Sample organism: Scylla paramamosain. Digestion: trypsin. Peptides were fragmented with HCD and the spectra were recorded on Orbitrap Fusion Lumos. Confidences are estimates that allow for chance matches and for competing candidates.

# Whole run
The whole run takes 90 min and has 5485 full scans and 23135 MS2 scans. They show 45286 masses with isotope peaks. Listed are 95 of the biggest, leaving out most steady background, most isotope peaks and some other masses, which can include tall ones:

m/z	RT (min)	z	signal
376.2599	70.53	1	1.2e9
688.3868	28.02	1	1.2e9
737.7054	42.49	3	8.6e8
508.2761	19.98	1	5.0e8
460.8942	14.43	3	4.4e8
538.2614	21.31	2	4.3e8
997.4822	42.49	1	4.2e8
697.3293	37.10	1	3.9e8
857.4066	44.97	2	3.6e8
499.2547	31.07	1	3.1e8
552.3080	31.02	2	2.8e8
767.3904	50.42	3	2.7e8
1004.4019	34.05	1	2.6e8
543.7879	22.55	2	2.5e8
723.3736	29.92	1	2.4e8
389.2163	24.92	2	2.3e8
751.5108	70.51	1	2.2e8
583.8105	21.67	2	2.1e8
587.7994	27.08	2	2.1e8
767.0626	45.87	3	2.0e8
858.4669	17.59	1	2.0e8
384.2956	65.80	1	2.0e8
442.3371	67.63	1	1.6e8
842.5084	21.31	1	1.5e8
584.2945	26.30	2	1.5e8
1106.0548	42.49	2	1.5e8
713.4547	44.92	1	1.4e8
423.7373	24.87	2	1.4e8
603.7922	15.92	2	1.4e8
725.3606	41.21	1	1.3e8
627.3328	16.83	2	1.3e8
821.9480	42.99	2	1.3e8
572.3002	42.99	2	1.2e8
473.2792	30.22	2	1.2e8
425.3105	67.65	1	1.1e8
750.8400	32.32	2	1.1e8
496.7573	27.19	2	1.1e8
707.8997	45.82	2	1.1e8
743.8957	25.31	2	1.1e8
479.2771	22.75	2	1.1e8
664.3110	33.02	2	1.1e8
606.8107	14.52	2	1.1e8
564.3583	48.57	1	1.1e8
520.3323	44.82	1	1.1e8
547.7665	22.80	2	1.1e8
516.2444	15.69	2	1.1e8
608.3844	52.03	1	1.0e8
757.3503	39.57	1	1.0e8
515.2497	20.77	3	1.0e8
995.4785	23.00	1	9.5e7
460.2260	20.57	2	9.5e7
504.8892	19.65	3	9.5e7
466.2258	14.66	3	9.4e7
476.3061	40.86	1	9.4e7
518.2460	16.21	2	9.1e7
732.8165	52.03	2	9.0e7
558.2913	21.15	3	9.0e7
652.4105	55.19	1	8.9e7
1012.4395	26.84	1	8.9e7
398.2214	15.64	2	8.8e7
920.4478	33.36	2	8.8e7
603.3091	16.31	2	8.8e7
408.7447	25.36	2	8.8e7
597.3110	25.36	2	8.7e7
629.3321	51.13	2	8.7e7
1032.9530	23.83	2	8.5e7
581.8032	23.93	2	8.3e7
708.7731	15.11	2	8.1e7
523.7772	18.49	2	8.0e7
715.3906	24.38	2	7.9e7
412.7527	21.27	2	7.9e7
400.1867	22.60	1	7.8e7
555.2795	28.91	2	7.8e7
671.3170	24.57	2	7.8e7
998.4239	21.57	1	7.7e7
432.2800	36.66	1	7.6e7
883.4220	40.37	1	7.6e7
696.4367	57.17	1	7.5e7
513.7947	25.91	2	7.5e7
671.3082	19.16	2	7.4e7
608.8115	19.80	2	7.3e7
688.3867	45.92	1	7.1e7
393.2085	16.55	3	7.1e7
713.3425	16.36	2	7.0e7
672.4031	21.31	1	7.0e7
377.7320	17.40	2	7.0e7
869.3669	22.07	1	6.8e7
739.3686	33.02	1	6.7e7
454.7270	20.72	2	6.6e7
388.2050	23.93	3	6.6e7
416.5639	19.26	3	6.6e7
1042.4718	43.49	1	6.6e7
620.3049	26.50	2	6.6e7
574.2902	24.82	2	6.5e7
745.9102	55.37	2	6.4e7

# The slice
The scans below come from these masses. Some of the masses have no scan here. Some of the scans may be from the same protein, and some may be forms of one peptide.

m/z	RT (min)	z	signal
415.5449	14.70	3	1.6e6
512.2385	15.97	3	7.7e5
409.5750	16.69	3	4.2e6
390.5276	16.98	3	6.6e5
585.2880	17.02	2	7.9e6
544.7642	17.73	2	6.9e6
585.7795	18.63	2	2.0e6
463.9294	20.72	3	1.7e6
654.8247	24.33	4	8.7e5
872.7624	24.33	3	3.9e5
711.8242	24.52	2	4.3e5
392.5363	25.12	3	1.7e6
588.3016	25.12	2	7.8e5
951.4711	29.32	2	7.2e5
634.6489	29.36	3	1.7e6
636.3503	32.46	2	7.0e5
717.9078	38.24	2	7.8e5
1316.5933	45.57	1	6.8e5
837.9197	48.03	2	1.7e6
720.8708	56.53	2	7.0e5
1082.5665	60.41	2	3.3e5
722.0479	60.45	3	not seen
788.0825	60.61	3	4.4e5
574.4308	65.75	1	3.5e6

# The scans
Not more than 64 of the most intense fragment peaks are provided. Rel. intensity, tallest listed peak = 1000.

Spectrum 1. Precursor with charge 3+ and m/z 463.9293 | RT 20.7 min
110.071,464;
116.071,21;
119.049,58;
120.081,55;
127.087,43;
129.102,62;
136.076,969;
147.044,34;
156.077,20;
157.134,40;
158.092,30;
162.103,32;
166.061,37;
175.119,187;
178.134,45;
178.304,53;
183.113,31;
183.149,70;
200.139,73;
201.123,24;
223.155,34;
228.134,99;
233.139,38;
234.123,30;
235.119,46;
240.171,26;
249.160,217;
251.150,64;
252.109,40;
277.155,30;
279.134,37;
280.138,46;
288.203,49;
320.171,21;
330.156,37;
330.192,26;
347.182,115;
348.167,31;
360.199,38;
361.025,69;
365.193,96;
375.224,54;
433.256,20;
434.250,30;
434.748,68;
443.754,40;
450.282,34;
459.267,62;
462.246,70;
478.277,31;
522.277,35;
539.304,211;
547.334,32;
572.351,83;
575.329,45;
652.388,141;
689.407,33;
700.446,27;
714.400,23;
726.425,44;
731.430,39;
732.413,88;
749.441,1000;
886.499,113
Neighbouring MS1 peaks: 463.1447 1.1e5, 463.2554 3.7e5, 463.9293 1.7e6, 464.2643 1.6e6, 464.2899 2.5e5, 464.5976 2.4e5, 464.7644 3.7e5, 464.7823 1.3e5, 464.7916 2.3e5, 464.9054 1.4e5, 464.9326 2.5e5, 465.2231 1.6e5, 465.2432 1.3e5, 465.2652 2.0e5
Identified fragments:
y7	749.441
Y immonium	136.076
H immonium	110.071
a2	249.160
y5	539.304
y1	175.119
y6	652.388
y8	886.499
int(LN)	228.134
int(NIH)	365.193
y7-NH3	732.413
int(LN-CO)	200.139
int(NIHP)	462.246
int(IH)	251.150
y7++	375.224
y2	288.203
int(HP)	235.119
int(PIGGHL)	575.329
int(GGH)	252.109
y8++	443.754
y5-NH3	522.277
int(IH-CO)	223.155
int(LNIH)	478.277
b2	277.155
y1-NH3	158.092
Ranked matches:
* YLNIHPIGGHLR: high
Protein: Uncharacterized protein (O3P69_001928, A0AAW0V1G2)

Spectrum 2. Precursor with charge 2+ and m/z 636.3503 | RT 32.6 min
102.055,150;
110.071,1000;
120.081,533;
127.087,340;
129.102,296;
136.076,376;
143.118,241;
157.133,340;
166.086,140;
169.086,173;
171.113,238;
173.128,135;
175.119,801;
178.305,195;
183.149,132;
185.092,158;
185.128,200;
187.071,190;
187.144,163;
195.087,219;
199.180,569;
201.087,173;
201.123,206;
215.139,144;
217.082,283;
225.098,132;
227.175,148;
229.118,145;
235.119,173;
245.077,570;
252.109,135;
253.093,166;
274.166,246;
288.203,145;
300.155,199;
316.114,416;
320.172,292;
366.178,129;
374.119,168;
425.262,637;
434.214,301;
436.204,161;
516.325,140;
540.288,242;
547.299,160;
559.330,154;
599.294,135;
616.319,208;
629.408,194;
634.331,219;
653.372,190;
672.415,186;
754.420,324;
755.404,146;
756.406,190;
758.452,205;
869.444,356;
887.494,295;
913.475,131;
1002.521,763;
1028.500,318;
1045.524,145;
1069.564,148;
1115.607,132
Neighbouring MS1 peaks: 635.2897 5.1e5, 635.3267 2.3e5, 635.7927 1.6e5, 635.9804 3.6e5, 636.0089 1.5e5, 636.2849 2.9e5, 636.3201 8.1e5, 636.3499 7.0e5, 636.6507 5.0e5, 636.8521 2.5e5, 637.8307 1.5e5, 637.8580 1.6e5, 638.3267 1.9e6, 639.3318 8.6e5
Identified fragments: -
Ranked matches: not identified

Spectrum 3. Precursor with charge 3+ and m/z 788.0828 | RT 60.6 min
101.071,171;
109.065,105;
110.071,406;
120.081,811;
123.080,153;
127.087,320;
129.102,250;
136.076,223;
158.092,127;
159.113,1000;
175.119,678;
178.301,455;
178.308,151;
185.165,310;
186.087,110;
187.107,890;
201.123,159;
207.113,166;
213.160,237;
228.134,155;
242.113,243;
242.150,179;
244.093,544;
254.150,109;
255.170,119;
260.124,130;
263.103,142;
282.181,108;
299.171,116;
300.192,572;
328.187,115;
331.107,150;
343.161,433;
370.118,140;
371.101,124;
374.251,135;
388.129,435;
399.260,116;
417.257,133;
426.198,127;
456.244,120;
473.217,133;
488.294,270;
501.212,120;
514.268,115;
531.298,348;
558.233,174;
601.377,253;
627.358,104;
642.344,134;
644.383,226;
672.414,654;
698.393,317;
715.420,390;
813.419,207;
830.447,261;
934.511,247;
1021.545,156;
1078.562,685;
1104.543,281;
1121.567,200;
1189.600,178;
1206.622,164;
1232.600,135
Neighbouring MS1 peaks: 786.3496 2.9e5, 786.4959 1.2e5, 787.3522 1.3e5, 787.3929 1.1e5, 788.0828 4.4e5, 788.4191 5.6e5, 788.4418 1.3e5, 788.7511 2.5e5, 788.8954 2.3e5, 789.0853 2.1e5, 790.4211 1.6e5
Identified fragments: -
Ranked matches: no confident match

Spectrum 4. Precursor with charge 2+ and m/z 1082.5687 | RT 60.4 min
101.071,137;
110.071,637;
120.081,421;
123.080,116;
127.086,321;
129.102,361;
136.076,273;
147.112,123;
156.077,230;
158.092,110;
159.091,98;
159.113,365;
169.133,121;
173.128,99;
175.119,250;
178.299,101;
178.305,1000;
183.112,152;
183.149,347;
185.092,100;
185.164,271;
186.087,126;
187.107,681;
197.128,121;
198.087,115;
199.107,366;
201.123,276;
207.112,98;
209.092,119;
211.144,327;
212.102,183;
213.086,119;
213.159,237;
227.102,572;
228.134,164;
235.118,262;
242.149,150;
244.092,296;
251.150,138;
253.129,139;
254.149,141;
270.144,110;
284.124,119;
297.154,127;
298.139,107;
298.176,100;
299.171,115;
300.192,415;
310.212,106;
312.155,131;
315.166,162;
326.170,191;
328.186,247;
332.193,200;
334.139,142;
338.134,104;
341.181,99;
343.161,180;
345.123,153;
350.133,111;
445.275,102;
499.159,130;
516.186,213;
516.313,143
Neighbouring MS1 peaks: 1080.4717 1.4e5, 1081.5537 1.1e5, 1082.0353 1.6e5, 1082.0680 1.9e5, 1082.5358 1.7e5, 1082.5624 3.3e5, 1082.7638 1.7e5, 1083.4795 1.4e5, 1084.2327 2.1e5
Identified fragments:
b2	187.107
F immonium	120.081
b3	300.192
a2	159.113
y1-H2O	129.102
y2-NH3	201.123
int(LVD)	328.186
y3	332.193
int(VDQ)	343.161
y3-NH3	315.166
y5	516.313
int(FDA)	334.139
Q immonium	101.071
y1	147.112
int(LQG)	299.171
int(SFD)	350.133
y4	445.275
Ranked matches:
* SVLVDQVTSALQGSFDALNAK picked at isotope +1: low
Protein: Uncharacterized protein (O3P69_001928, A0AAW0V1G2), if the peptide is right

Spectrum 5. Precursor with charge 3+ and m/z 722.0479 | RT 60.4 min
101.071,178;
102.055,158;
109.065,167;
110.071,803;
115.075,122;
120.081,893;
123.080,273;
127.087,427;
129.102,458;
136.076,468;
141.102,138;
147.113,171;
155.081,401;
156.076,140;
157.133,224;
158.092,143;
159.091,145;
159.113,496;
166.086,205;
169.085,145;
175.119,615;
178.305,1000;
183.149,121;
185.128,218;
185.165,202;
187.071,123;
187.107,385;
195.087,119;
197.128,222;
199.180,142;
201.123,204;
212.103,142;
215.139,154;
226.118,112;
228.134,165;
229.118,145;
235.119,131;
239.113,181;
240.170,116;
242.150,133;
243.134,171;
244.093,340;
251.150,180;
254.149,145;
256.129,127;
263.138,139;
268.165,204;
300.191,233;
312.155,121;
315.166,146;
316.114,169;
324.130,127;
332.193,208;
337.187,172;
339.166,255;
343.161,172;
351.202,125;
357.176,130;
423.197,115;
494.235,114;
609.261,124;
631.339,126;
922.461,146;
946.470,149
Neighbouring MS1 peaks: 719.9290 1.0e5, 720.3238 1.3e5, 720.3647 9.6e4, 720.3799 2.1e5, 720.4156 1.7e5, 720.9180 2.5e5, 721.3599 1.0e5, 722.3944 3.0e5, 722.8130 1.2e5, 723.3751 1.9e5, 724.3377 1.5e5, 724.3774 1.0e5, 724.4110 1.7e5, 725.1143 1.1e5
Identified fragments:
F immonium	120.081
a2	159.113
y1-H2O	129.102
b2	187.107
b3	300.191
y3	332.193
y2-NH3	201.123
Q immonium	101.071
int(VDQ)	343.161
y1	147.113
y3-NH3	315.166
y9	922.461
y6	631.339
Ranked matches:
* SVLVDQVTSALQGSFDALNAK picked at isotope +1: medium
Protein: Uncharacterized protein (O3P69_001928, A0AAW0V1G2), if the peptide is right

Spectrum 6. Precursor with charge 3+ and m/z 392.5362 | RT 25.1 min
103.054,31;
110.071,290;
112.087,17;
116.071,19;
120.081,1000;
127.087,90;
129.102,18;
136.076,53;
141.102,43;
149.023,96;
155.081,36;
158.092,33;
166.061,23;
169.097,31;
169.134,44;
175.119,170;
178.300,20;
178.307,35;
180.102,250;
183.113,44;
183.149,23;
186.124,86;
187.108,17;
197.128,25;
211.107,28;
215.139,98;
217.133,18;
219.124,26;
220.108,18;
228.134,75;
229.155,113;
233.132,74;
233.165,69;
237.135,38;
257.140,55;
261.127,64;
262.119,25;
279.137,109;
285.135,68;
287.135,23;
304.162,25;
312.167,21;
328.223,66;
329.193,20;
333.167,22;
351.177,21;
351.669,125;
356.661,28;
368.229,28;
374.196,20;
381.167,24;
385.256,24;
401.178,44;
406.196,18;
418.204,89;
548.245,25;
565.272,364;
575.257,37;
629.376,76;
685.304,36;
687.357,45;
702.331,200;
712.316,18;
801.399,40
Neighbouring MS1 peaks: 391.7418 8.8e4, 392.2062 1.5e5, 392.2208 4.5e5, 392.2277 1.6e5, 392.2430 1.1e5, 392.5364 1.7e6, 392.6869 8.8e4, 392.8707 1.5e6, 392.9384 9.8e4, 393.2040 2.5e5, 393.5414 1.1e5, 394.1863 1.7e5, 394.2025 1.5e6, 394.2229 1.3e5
Identified fragments:
F immonium	120.081
y4	565.272
H immonium	110.071
y5	702.331
y1	175.119
y5++	351.669
y3	418.204
int(LN)	228.134
a2	233.165
int(HF)	285.135
int(HF-CO)	257.140
y3-NH3	401.178
y6	801.399
int(VH)	237.135
y5-NH3	685.304
y1-NH3	158.092
y4-NH3	548.245
y2	304.162
int(FN)	262.119
y2-NH3	287.135
int(NVH)	351.177
R-NH3 immonium	112.087
Ranked matches:
* FLNVHFNER: high
Protein: Uncharacterized protein (O3P69_001928, A0AAW0V1G2)

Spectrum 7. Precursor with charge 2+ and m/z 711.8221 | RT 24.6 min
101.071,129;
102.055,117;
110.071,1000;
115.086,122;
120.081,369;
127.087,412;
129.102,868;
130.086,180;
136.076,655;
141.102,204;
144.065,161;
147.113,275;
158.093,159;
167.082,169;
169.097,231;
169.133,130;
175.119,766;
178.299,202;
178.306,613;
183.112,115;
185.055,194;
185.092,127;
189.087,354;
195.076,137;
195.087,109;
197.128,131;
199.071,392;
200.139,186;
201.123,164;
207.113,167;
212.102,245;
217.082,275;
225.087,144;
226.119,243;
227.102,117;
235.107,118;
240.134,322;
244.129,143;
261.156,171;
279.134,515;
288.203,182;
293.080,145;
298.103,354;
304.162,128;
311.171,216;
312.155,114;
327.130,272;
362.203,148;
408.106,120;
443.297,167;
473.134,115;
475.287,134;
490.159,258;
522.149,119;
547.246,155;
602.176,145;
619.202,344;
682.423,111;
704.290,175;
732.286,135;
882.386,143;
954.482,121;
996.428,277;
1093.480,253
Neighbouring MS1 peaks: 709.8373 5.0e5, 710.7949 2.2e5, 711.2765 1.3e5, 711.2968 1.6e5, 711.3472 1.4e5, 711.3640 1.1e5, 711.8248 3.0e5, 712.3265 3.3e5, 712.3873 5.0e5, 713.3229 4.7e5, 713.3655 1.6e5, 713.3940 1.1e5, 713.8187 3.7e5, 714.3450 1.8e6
Identified fragments:
y1-H2O	129.102
b2-H2O	199.071
a2	189.087
y8	996.428
y1	147.113
b2	217.082
y9	1093.480
y1-NH3	130.086
y2	261.156
y9++	547.246
y3	362.203
y2-NH3	244.129
y7	882.386
y4	475.287
E immonium	102.055
b3-H2O	312.155
Ranked matches:
* DTLPNDM(+31.99)ELTNK: fairly high
Protein: Proteasome subunit alpha type (O3P69_001693, A0AAW0V3U1)

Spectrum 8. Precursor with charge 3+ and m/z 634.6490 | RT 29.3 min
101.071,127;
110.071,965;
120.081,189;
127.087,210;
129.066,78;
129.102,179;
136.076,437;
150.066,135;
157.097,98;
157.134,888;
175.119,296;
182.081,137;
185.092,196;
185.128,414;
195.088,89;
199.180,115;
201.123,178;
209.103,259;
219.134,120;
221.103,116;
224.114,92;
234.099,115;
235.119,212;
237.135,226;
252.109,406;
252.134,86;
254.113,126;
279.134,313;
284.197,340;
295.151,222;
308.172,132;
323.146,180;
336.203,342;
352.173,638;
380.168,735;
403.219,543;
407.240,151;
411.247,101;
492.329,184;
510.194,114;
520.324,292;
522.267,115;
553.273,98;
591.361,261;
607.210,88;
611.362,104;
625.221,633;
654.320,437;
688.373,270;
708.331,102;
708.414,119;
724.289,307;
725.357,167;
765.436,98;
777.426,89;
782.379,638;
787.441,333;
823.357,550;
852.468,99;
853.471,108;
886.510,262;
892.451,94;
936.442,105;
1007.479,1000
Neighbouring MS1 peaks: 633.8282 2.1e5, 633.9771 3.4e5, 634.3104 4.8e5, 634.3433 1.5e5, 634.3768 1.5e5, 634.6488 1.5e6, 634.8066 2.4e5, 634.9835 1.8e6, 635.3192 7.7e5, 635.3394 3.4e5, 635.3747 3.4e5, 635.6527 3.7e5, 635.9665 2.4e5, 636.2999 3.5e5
Identified fragments:
b10	1007.479
H immonium	110.071
a2	157.134
y9	782.379
y4	403.219
y7	654.320
b2	185.128
int(GGH)	252.109
int(VVH)	336.203
b3	284.197
b5	520.324
b6	591.361
a5	492.329
int(AGGH)	323.146
y2-H2O	201.123
y8	725.357
int(VVHA)	407.240
int(VHA)	308.172
y2	219.134
y5-H2O	522.267
b9	892.451
b8	777.426
Ranked matches:
* AIVVHAGEDDLGAGGHPSSL: high
Protein: superoxide dismutase (O3P69_010509, A0AAW0TTE9)

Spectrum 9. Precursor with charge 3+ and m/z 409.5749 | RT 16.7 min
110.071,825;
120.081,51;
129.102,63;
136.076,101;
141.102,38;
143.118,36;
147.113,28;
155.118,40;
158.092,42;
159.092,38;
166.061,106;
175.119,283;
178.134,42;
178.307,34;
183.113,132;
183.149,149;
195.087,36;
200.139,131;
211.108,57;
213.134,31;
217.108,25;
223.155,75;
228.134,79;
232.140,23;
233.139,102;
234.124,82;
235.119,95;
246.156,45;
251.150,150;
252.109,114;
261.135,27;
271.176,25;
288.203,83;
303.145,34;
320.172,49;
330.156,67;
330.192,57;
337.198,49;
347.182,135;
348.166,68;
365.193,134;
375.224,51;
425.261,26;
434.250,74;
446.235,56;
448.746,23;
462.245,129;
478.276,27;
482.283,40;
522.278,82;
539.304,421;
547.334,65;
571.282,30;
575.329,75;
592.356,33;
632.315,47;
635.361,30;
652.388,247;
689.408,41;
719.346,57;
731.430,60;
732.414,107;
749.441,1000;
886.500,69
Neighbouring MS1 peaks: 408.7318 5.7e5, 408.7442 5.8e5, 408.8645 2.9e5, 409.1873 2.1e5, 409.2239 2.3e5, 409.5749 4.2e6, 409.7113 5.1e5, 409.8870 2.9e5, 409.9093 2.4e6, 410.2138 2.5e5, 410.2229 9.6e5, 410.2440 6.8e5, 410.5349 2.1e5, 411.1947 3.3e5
Compared with scan 1, this peptide measures about 163.06 Da lighter. Shared peaks include that scan's y1, y2, y5, y6, y7, y7++ and y8.
Identified fragments:
y7	749.441
H immonium	110.071
y5	539.304
y1	175.119
y6	652.388
int(IH)	251.150
int(NIH)	365.193
a2	200.139
int(NIHP)	462.245
int(GGH)	252.109
y7-NH3	732.414
int(HP)	235.119
y2	288.203
y5-NH3	522.278
b2	228.134
int(IH-CO)	223.155
b5	575.329
y8	886.500
a5	547.334
b2-NH3	211.108
y7++	375.224
y1-NH3	158.092
y4	482.283
int(GH)	195.087
y3++	213.134
y6-NH3	635.361
b4	478.276
y3	425.261
y2-NH3	271.176
Ranked matches:
* LNIHPIGGHLR: high
Protein: Uncharacterized protein (O3P69_001928, A0AAW0V1G2)

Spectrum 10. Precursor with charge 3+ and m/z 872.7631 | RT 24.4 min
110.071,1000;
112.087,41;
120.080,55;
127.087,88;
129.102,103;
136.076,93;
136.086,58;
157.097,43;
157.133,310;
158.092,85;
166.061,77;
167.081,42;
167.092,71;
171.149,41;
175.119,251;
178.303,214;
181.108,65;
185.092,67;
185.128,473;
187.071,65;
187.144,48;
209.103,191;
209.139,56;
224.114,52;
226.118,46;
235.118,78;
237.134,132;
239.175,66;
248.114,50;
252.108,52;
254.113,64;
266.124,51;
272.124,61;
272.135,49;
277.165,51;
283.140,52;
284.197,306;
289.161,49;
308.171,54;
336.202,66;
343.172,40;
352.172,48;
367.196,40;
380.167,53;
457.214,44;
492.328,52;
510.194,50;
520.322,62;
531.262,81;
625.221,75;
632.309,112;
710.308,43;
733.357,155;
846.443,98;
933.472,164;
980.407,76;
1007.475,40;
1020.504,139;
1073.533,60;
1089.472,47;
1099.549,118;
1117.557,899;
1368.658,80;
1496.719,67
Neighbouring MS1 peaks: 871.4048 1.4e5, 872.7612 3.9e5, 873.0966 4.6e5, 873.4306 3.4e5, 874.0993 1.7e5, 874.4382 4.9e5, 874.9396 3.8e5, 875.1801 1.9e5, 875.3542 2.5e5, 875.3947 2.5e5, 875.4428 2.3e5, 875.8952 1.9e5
Against scan 8, the neutral mass is about 714.34 Da heavier. Shared peaks include scan 8's b2, b3, b5 and b10. Shifted by that mass: scan 8's y2 to 933.472 (y10 here), y4 to 1117.557 (y12 here), y7 to 1368.658 (y15 here), y9 to 1496.719 (y17 here).
Identified fragments:
H immonium	110.071
y12	1117.557
b2	185.128
a2	157.133
b3	284.197
y1	175.119
int(HA)	209.103
y10	933.472
y8	733.357
y11	1020.504
int(VH)	237.134
y12-H2O	1099.549
y7	632.309
y9	846.443
y1-NH3	158.092
y6	531.262
y15	1368.658
int(HP)	235.118
int(PS)	185.092
y17	1496.719
int(VVH)	336.202
int(HA-CO)	181.108
int(GE)	187.071
int(PSS-H2O)	254.113
b5	520.322
int(PSS)	272.124
int(VH-CO)	209.139
int(VHA)	308.171
a5	492.328
int(GGH)	252.108
int(HAG)	266.124
y3-NH3	272.135
y3	289.161
y5-NH3	457.214
int(PS-CO)	157.097
int(PS-H2O)	167.081
R-NH3 immonium	112.087
b10	1007.475
y4-NH3	343.172
Ranked matches:
* AIVVHAGEDDLGAGGHPSSLTTGNAGGR: high
Protein: superoxide dismutase (O3P69_010509, A0AAW0TTE9)

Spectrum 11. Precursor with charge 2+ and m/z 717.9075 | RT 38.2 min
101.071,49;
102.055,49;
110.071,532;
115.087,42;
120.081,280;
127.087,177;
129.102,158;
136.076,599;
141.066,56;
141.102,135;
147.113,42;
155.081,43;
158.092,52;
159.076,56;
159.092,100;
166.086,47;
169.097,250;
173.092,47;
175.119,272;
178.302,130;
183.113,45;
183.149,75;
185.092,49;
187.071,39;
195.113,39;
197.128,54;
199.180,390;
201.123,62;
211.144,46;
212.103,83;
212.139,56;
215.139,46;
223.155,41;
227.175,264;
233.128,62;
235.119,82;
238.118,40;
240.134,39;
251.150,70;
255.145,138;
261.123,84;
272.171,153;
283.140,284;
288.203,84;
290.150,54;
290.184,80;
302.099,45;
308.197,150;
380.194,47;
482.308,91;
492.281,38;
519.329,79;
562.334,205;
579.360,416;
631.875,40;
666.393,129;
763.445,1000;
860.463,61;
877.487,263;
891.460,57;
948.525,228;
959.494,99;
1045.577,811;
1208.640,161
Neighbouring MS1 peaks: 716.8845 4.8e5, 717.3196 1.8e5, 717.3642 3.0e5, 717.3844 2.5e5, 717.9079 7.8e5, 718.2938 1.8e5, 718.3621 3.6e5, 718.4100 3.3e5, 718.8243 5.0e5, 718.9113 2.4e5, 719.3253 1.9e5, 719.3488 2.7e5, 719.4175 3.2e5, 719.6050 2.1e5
Identified fragments:
y7	763.445
y10	1045.577
Y immonium	136.076
y5	579.360
a2	199.180
int(PAN)	283.140
y1	175.119
b2	227.175
y8	877.487
int(PA)	169.097
y9	948.525
y5-NH3	562.334
y11	1208.640
y2	272.171
int(PPI)	308.197
y2-NH3	255.145
int(PA-CO)	141.102
y6	666.393
y4	482.308
int(YP)	261.123
int(NP)	212.103
int(PI-CO)	183.149
int(YP-CO)	233.128
y8-NH3	860.463
y1-NH3	158.092
int(PS)	185.092
int(PANP)	380.194
int(PI)	211.144
int(PP)	195.113
int(PSPPI)	492.281
Ranked matches:
* ILYPANPSPPIPR: high
Protein: superoxide dismutase (O3P69_010509, A0AAW0TTE9)

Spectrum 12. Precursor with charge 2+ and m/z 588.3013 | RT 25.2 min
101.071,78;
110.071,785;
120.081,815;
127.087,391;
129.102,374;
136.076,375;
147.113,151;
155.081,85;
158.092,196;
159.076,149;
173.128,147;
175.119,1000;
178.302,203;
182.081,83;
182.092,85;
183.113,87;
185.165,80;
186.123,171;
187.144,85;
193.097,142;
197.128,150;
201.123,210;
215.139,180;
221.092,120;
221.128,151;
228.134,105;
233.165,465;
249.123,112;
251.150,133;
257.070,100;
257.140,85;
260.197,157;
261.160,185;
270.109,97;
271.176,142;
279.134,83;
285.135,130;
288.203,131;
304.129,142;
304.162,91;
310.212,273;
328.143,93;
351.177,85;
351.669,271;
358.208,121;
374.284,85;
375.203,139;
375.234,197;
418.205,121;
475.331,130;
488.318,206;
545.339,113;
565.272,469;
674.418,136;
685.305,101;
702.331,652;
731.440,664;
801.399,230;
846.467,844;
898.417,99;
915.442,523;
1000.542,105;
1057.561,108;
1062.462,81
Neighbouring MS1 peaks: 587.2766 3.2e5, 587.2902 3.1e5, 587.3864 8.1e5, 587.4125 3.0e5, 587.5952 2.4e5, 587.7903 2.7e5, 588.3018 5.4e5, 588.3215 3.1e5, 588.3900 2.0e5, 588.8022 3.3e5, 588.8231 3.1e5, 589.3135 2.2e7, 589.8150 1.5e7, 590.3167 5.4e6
Same neutral mass as scan 6, in a different charge state and at about the same time. Recurring here: scan 6's y1, y2, y3, y4, y5, y5++ and y6.
Identified fragments:
y1	175.119
F immonium	120.081
H immonium	110.071
y5	702.331
y7	915.442
y4	565.272
a2	233.165
y5++	351.669
y6	801.399
y1-NH3	158.092
b2	261.160
b3	375.203
int(HF)	285.135
y3	418.205
int(LN)	228.134
y5-NH3	685.305
y7-NH3	898.417
y2	304.162
int(NVH)	351.177
int(HF-CO)	257.140
Ranked matches:
* FLNVHFNER: high
Protein: Uncharacterized protein (O3P69_001928, A0AAW0V1G2)

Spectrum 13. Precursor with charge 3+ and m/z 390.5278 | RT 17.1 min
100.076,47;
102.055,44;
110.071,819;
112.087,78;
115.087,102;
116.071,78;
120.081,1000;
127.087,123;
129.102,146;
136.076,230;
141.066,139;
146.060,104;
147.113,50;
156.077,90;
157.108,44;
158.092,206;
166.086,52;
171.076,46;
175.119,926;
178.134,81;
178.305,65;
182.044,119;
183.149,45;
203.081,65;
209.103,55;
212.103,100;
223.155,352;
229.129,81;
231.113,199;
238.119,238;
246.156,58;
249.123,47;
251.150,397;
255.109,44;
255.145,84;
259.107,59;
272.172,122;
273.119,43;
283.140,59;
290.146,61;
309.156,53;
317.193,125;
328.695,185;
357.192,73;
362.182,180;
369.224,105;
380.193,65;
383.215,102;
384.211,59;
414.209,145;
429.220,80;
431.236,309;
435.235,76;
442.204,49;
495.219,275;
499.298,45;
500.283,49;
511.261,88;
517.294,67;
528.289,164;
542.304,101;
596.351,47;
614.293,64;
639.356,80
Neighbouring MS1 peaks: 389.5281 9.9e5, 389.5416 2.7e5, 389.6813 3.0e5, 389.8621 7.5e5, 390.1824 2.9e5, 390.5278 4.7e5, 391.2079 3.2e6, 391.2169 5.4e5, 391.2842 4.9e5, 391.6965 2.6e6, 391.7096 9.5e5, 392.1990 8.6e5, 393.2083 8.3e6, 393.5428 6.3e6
Identified fragments:
F immonium	120.081
y1	175.119
H immonium	110.071
b2	251.150
a2	223.155
y4	431.236
b4	495.219
y1-NH3	158.092
b3-H2O	362.182
y5	528.289
y4-NH3	414.209
y3	317.193
int(PN)	212.103
y5-NH3	511.261
y2-NH3	229.129
R-NH3 immonium	112.087
b3	380.193
int(PNA)	283.140
y2	246.156
E immonium	102.055
y1-H2O	157.108
Ranked matches:
* HLEDFPNAAR: high
Protein: Proteasome subunit alpha type (O3P69_001693, A0AAW0V3U1)

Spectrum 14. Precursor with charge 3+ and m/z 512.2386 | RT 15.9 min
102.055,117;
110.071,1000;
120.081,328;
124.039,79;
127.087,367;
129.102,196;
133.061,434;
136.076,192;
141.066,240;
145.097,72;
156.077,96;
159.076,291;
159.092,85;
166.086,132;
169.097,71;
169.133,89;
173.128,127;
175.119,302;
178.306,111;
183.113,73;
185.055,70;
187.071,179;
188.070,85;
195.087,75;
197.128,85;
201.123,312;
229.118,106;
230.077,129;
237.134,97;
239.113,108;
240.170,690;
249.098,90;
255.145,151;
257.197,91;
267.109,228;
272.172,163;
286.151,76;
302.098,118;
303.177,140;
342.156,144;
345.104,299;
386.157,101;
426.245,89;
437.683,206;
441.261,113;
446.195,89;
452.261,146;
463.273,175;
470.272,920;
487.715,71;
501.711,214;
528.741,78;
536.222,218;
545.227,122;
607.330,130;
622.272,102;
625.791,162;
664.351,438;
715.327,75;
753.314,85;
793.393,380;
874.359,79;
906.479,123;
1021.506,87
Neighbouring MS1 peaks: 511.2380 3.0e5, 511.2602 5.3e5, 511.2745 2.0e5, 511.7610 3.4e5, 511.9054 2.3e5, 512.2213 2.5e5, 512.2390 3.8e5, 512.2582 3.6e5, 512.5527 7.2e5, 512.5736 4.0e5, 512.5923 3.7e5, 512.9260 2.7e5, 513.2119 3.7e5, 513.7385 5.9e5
Identified fragments:
H immonium	110.071
y1	133.061
F immonium	120.081
b2	267.109
b9-H2O++	536.222
b8++	501.711
b7++	437.683
b9++	545.227
E immonium	102.055
a2	239.113
y2-NH3	229.118
b5	622.272
b3-H2O	386.157
b2-H2O	249.098
b7	874.359
Ranked matches:
* HEHFAHDQSLSLN: high
Protein: Proteasome subunit alpha type (O3P69_001693, A0AAW0V3U1)

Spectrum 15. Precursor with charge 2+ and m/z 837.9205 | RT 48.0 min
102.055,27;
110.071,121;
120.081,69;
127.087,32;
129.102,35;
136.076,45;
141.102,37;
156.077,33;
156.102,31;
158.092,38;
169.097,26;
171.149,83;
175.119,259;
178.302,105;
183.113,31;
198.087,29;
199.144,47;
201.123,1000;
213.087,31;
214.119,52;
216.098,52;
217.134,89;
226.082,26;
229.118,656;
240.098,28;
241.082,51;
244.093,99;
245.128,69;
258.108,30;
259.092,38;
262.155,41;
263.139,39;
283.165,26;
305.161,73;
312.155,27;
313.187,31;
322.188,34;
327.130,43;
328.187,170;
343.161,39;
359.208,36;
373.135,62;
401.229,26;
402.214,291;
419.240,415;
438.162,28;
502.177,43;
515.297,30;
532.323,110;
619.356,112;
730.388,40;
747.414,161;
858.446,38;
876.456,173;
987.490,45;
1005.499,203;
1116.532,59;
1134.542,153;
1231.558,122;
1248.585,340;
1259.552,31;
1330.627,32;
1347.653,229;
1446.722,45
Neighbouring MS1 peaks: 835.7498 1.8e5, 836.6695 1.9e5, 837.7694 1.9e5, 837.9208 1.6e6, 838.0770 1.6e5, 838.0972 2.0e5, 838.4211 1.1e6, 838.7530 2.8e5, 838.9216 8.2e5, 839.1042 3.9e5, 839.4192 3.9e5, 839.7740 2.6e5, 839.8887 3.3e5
Identified fragments:
a2	201.123
b2	229.118
y3	419.240
y10	1248.585
y3-NH3	402.214
y1	175.119
y11	1347.653
y8	1005.499
y7	876.456
b3	328.187
y6	747.414
y9	1134.542
y10-NH3	1231.558
y5	619.356
y4	532.323
int(NE)	244.093
int(PF-CO)	217.134
int(VV-CO)	171.149
y2-NH3	305.161
F immonium	120.081
int(PF)	245.128
int(NEE)	373.135
y9-H2O	1116.532
int(VN)	214.119
int(QS)	216.098
int(EE-H2O)	241.082
int(VV)	199.144
y12	1446.722
y8-H2O	987.490
int(NEEE)	502.177
y6-NH3	730.388
int(VNE)	343.161
int(EE)	259.092
y7-H2O	858.446
y1-NH3	158.092
y2	322.188
y11-NH3	1330.627
int(VVN)	313.187
int(EQ)	258.108
y4-NH3	515.297
int(QS-H2O)	198.087
int(EQ-H2O)	240.098
E immonium	102.055
int(NE-H2O)	226.082
y3-H2O	401.229
Ranked matches:
* DIVVNEEEQSLPFR: high
Protein: Uncharacterized protein (O3P69_001928, A0AAW0V1G2)

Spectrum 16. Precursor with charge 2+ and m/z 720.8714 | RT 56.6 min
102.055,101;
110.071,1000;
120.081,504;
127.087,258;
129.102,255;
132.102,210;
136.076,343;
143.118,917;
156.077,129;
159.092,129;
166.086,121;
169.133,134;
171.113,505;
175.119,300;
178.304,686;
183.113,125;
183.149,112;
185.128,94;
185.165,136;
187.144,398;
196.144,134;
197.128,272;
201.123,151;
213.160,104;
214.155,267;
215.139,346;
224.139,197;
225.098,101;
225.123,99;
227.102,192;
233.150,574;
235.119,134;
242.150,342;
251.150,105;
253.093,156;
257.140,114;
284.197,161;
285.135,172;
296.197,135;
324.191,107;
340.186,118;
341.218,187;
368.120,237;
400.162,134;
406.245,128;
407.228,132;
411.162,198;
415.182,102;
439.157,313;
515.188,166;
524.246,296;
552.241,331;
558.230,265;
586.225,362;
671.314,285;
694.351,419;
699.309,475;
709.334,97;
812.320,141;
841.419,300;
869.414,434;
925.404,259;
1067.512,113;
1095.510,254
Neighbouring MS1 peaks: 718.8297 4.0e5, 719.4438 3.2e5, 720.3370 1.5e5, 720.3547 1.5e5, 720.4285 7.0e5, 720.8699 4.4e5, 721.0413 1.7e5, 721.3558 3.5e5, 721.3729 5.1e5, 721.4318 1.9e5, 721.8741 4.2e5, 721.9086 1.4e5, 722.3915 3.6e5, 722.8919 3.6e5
Identified fragments:
H immonium	110.071
a2	143.118
y2	233.150
b2	171.113
F immonium	120.081
b8	869.414
y2-H2O	215.139
int(ADDH)	439.157
a8	841.419
b10	1095.510
int(DDH)	368.120
y1	132.102
int(DDHF)	515.188
b3	284.197
int(DHF)	400.162
int(PEI)	340.186
a10	1067.512
int(LADD)	415.182
E immonium	102.055
Ranked matches:
* AVLADDHFPEITL: high
Protein: Uncharacterized protein (O3P69_001928, A0AAW0V1G2)

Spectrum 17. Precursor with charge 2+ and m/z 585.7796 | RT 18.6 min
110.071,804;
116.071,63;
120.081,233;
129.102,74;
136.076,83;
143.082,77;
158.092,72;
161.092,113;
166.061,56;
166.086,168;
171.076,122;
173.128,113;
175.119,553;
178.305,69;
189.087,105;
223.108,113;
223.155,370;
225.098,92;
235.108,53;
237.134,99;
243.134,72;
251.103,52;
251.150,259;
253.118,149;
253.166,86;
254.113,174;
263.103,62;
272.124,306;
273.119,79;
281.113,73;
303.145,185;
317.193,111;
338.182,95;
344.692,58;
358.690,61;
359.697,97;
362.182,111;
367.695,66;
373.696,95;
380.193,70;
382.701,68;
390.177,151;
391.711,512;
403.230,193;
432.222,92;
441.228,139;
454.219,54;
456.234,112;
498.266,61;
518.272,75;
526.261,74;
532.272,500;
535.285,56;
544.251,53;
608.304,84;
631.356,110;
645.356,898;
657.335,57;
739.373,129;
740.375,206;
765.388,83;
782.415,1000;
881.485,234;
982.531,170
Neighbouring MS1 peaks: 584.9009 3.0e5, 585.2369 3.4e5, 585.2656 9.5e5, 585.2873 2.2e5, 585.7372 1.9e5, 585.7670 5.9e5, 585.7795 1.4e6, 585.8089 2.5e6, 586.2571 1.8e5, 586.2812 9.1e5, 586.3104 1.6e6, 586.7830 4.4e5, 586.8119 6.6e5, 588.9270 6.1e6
Against scan 13, the neutral mass is about 0.98 Da heavier. Recurring here: scan 13's b2, b3, y1 and y3. Shifted by that mass: scan 13's y4 to 432.222.
Identified fragments:
H immonium	110.071
y1	175.119
a2	223.155
b2	251.150
F immonium	120.081
y3	317.193
b3-H2O	362.182
y4	432.222
y1-NH3	158.092
b3	380.193
Ranked matches:
* HLEDFPN(+0.98)AAR: low
Protein: Proteasome subunit alpha type (O3P69_001693, A0AAW0V3U1), if the peptide is right

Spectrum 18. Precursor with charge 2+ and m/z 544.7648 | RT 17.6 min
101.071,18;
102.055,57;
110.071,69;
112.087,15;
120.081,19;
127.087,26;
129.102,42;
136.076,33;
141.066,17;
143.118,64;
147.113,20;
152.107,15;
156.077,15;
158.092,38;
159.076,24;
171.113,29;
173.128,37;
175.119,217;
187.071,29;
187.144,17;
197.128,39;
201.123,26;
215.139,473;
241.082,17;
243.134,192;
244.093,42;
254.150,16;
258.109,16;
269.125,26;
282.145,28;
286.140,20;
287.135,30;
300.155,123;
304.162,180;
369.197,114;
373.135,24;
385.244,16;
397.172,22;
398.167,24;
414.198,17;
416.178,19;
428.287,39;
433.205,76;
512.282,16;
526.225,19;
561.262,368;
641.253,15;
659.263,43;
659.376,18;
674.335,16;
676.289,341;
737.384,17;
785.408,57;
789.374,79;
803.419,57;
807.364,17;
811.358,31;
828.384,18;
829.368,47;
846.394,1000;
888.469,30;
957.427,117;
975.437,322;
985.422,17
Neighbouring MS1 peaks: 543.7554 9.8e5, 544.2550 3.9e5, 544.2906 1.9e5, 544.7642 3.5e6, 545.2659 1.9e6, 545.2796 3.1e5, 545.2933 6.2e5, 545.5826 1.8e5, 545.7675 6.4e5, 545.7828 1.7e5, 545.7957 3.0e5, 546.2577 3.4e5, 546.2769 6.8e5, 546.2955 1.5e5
Identified fragments:
y7	846.394
a2	215.139
y4	561.262
y5	676.289
y8	975.437
y1	175.119
b2	243.134
y2	304.162
b3	300.155
y8-H2O	957.427
y6	789.374
y3	433.205
int(GL-CO)	143.118
E immonium	102.055
y7-NH3	829.368
y5-NH3	659.263
int(DQ)	244.093
y1-NH3	158.092
y2-NH3	287.135
int(GL)	171.113
int(EG)	187.071
b3-H2O	282.145
int(EG-CO)	159.076
int(DQE)	373.135
int(GLD)	286.140
y3-NH3	416.178
y7-H2O	828.384
Q immonium	101.071
int(GLDQ)	414.198
int(QE)	258.109
R-NH3 immonium	112.087
Ranked matches:
* LEGLDQEER: high
Protein: Proteasome subunit alpha type (O3P69_001693, A0AAW0V3U1)

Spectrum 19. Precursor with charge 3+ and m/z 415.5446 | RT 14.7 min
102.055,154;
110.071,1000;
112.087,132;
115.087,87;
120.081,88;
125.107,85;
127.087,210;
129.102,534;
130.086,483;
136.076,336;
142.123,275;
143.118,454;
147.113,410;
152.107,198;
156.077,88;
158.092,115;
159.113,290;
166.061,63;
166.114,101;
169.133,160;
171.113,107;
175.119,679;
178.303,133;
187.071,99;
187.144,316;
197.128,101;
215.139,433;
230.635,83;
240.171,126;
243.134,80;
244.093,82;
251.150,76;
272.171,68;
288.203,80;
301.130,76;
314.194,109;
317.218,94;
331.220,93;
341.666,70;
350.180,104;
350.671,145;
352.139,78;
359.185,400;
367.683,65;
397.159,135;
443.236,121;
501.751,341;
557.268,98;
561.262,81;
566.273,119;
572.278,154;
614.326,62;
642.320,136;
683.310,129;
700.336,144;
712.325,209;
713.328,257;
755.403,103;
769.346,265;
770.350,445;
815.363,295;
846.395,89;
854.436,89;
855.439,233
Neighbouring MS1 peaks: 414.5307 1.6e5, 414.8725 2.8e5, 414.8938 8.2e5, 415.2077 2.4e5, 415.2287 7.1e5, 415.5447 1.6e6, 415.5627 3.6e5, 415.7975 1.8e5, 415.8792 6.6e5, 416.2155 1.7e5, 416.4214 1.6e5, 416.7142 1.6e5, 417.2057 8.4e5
Identified fragments:
y1	175.119
a2	215.139
y5++	359.185
y8++	501.751
y6-NH3	815.363
E immonium	102.055
y4-NH3	572.278
y5-NH3++	350.671
y5-NH3	700.336
R-NH3 immonium	112.087
y3-NH3	443.236
y9++	566.273
y1-NH3	158.092
y2-NH3	314.194
y5-H2O++	350.180
y2++	166.114
y9-H2O++	557.268
y2	331.220
y3++	230.635
b2	243.134
Ranked matches:
* LEGLDQEERR: high
Protein: Proteasome subunit alpha type (O3P69_001693, A0AAW0V3U1)

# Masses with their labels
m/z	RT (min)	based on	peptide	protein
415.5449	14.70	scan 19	LEGLDQEERR	Proteasome subunit alpha type (A0AAW0V3U1)
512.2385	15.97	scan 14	HEHFAHDQSLSLN	Proteasome subunit alpha type (A0AAW0V3U1)
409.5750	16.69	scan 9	LNIHPIGGHLR	Uncharacterized protein (A0AAW0V1G2)
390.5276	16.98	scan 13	HLEDFPNAAR	Proteasome subunit alpha type (A0AAW0V3U1)
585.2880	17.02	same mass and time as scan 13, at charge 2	HLEDFPNAAR	Proteasome subunit alpha type (A0AAW0V3U1)
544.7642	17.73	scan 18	LEGLDQEER	Proteasome subunit alpha type (A0AAW0V3U1)
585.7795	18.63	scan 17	HLEDFPN(+0.98)AAR (uncertain)	Proteasome subunit alpha type (A0AAW0V3U1), if the peptide is right
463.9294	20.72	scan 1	YLNIHPIGGHLR	Uncharacterized protein (A0AAW0V1G2)
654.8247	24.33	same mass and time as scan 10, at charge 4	AIVVHAGEDDLGAGGHPSSLTTGNAGGR	superoxide dismutase (A0AAW0TTE9)
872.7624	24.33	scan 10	AIVVHAGEDDLGAGGHPSSLTTGNAGGR	superoxide dismutase (A0AAW0TTE9)
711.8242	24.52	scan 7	DTLPNDM(+31.99)ELTNK	Proteasome subunit alpha type (A0AAW0V3U1)
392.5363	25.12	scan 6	FLNVHFNER	Uncharacterized protein (A0AAW0V1G2)
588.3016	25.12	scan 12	FLNVHFNER	Uncharacterized protein (A0AAW0V1G2)
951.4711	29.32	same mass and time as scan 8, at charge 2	AIVVHAGEDDLGAGGHPSSL	superoxide dismutase (A0AAW0TTE9)
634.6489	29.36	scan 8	AIVVHAGEDDLGAGGHPSSL	superoxide dismutase (A0AAW0TTE9)
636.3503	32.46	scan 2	unlabelled	-
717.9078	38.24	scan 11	ILYPANPSPPIPR	superoxide dismutase (A0AAW0TTE9)
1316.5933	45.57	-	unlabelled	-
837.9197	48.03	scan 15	DIVVNEEEQSLPFR	Uncharacterized protein (A0AAW0V1G2)
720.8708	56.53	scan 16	AVLADDHFPEITL	Uncharacterized protein (A0AAW0V1G2)
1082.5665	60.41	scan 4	SVLVDQVTSALQGSFDALNAK picked at isotope +1 (only a guess)	Uncharacterized protein (A0AAW0V1G2), if the peptide is right
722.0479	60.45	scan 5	SVLVDQVTSALQGSFDALNAK picked at isotope +1 (uncertain)	Uncharacterized protein (A0AAW0V1G2), if the peptide is right
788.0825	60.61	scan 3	unlabelled	-
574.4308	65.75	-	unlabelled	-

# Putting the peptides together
- Scans 1, 6, 9, 12, 15 and 16: 5 peptides of Uncharacterized protein (O3P69_001928, A0AAW0V1G2). These scans cover residues 97-110, 149-157, 173-185 and 237-248 of its 298 residues. Scans 4 and 5 may belong here too.
- Scans 7, 13, 14, 18 and 19: 5 peptides of Proteasome subunit alpha type (O3P69_001693, A0AAW0V3U1). These scans cover residues 94-106, 175-184, 197-208 and 233-242 of its 283 residues. Scan 17 may belong here too.
- Scans 8, 10 and 11: 3 peptides of superoxide dismutase (O3P69_010509, A0AAW0TTE9). These scans cover residues 159-171 and 285-312 of its 735 residues.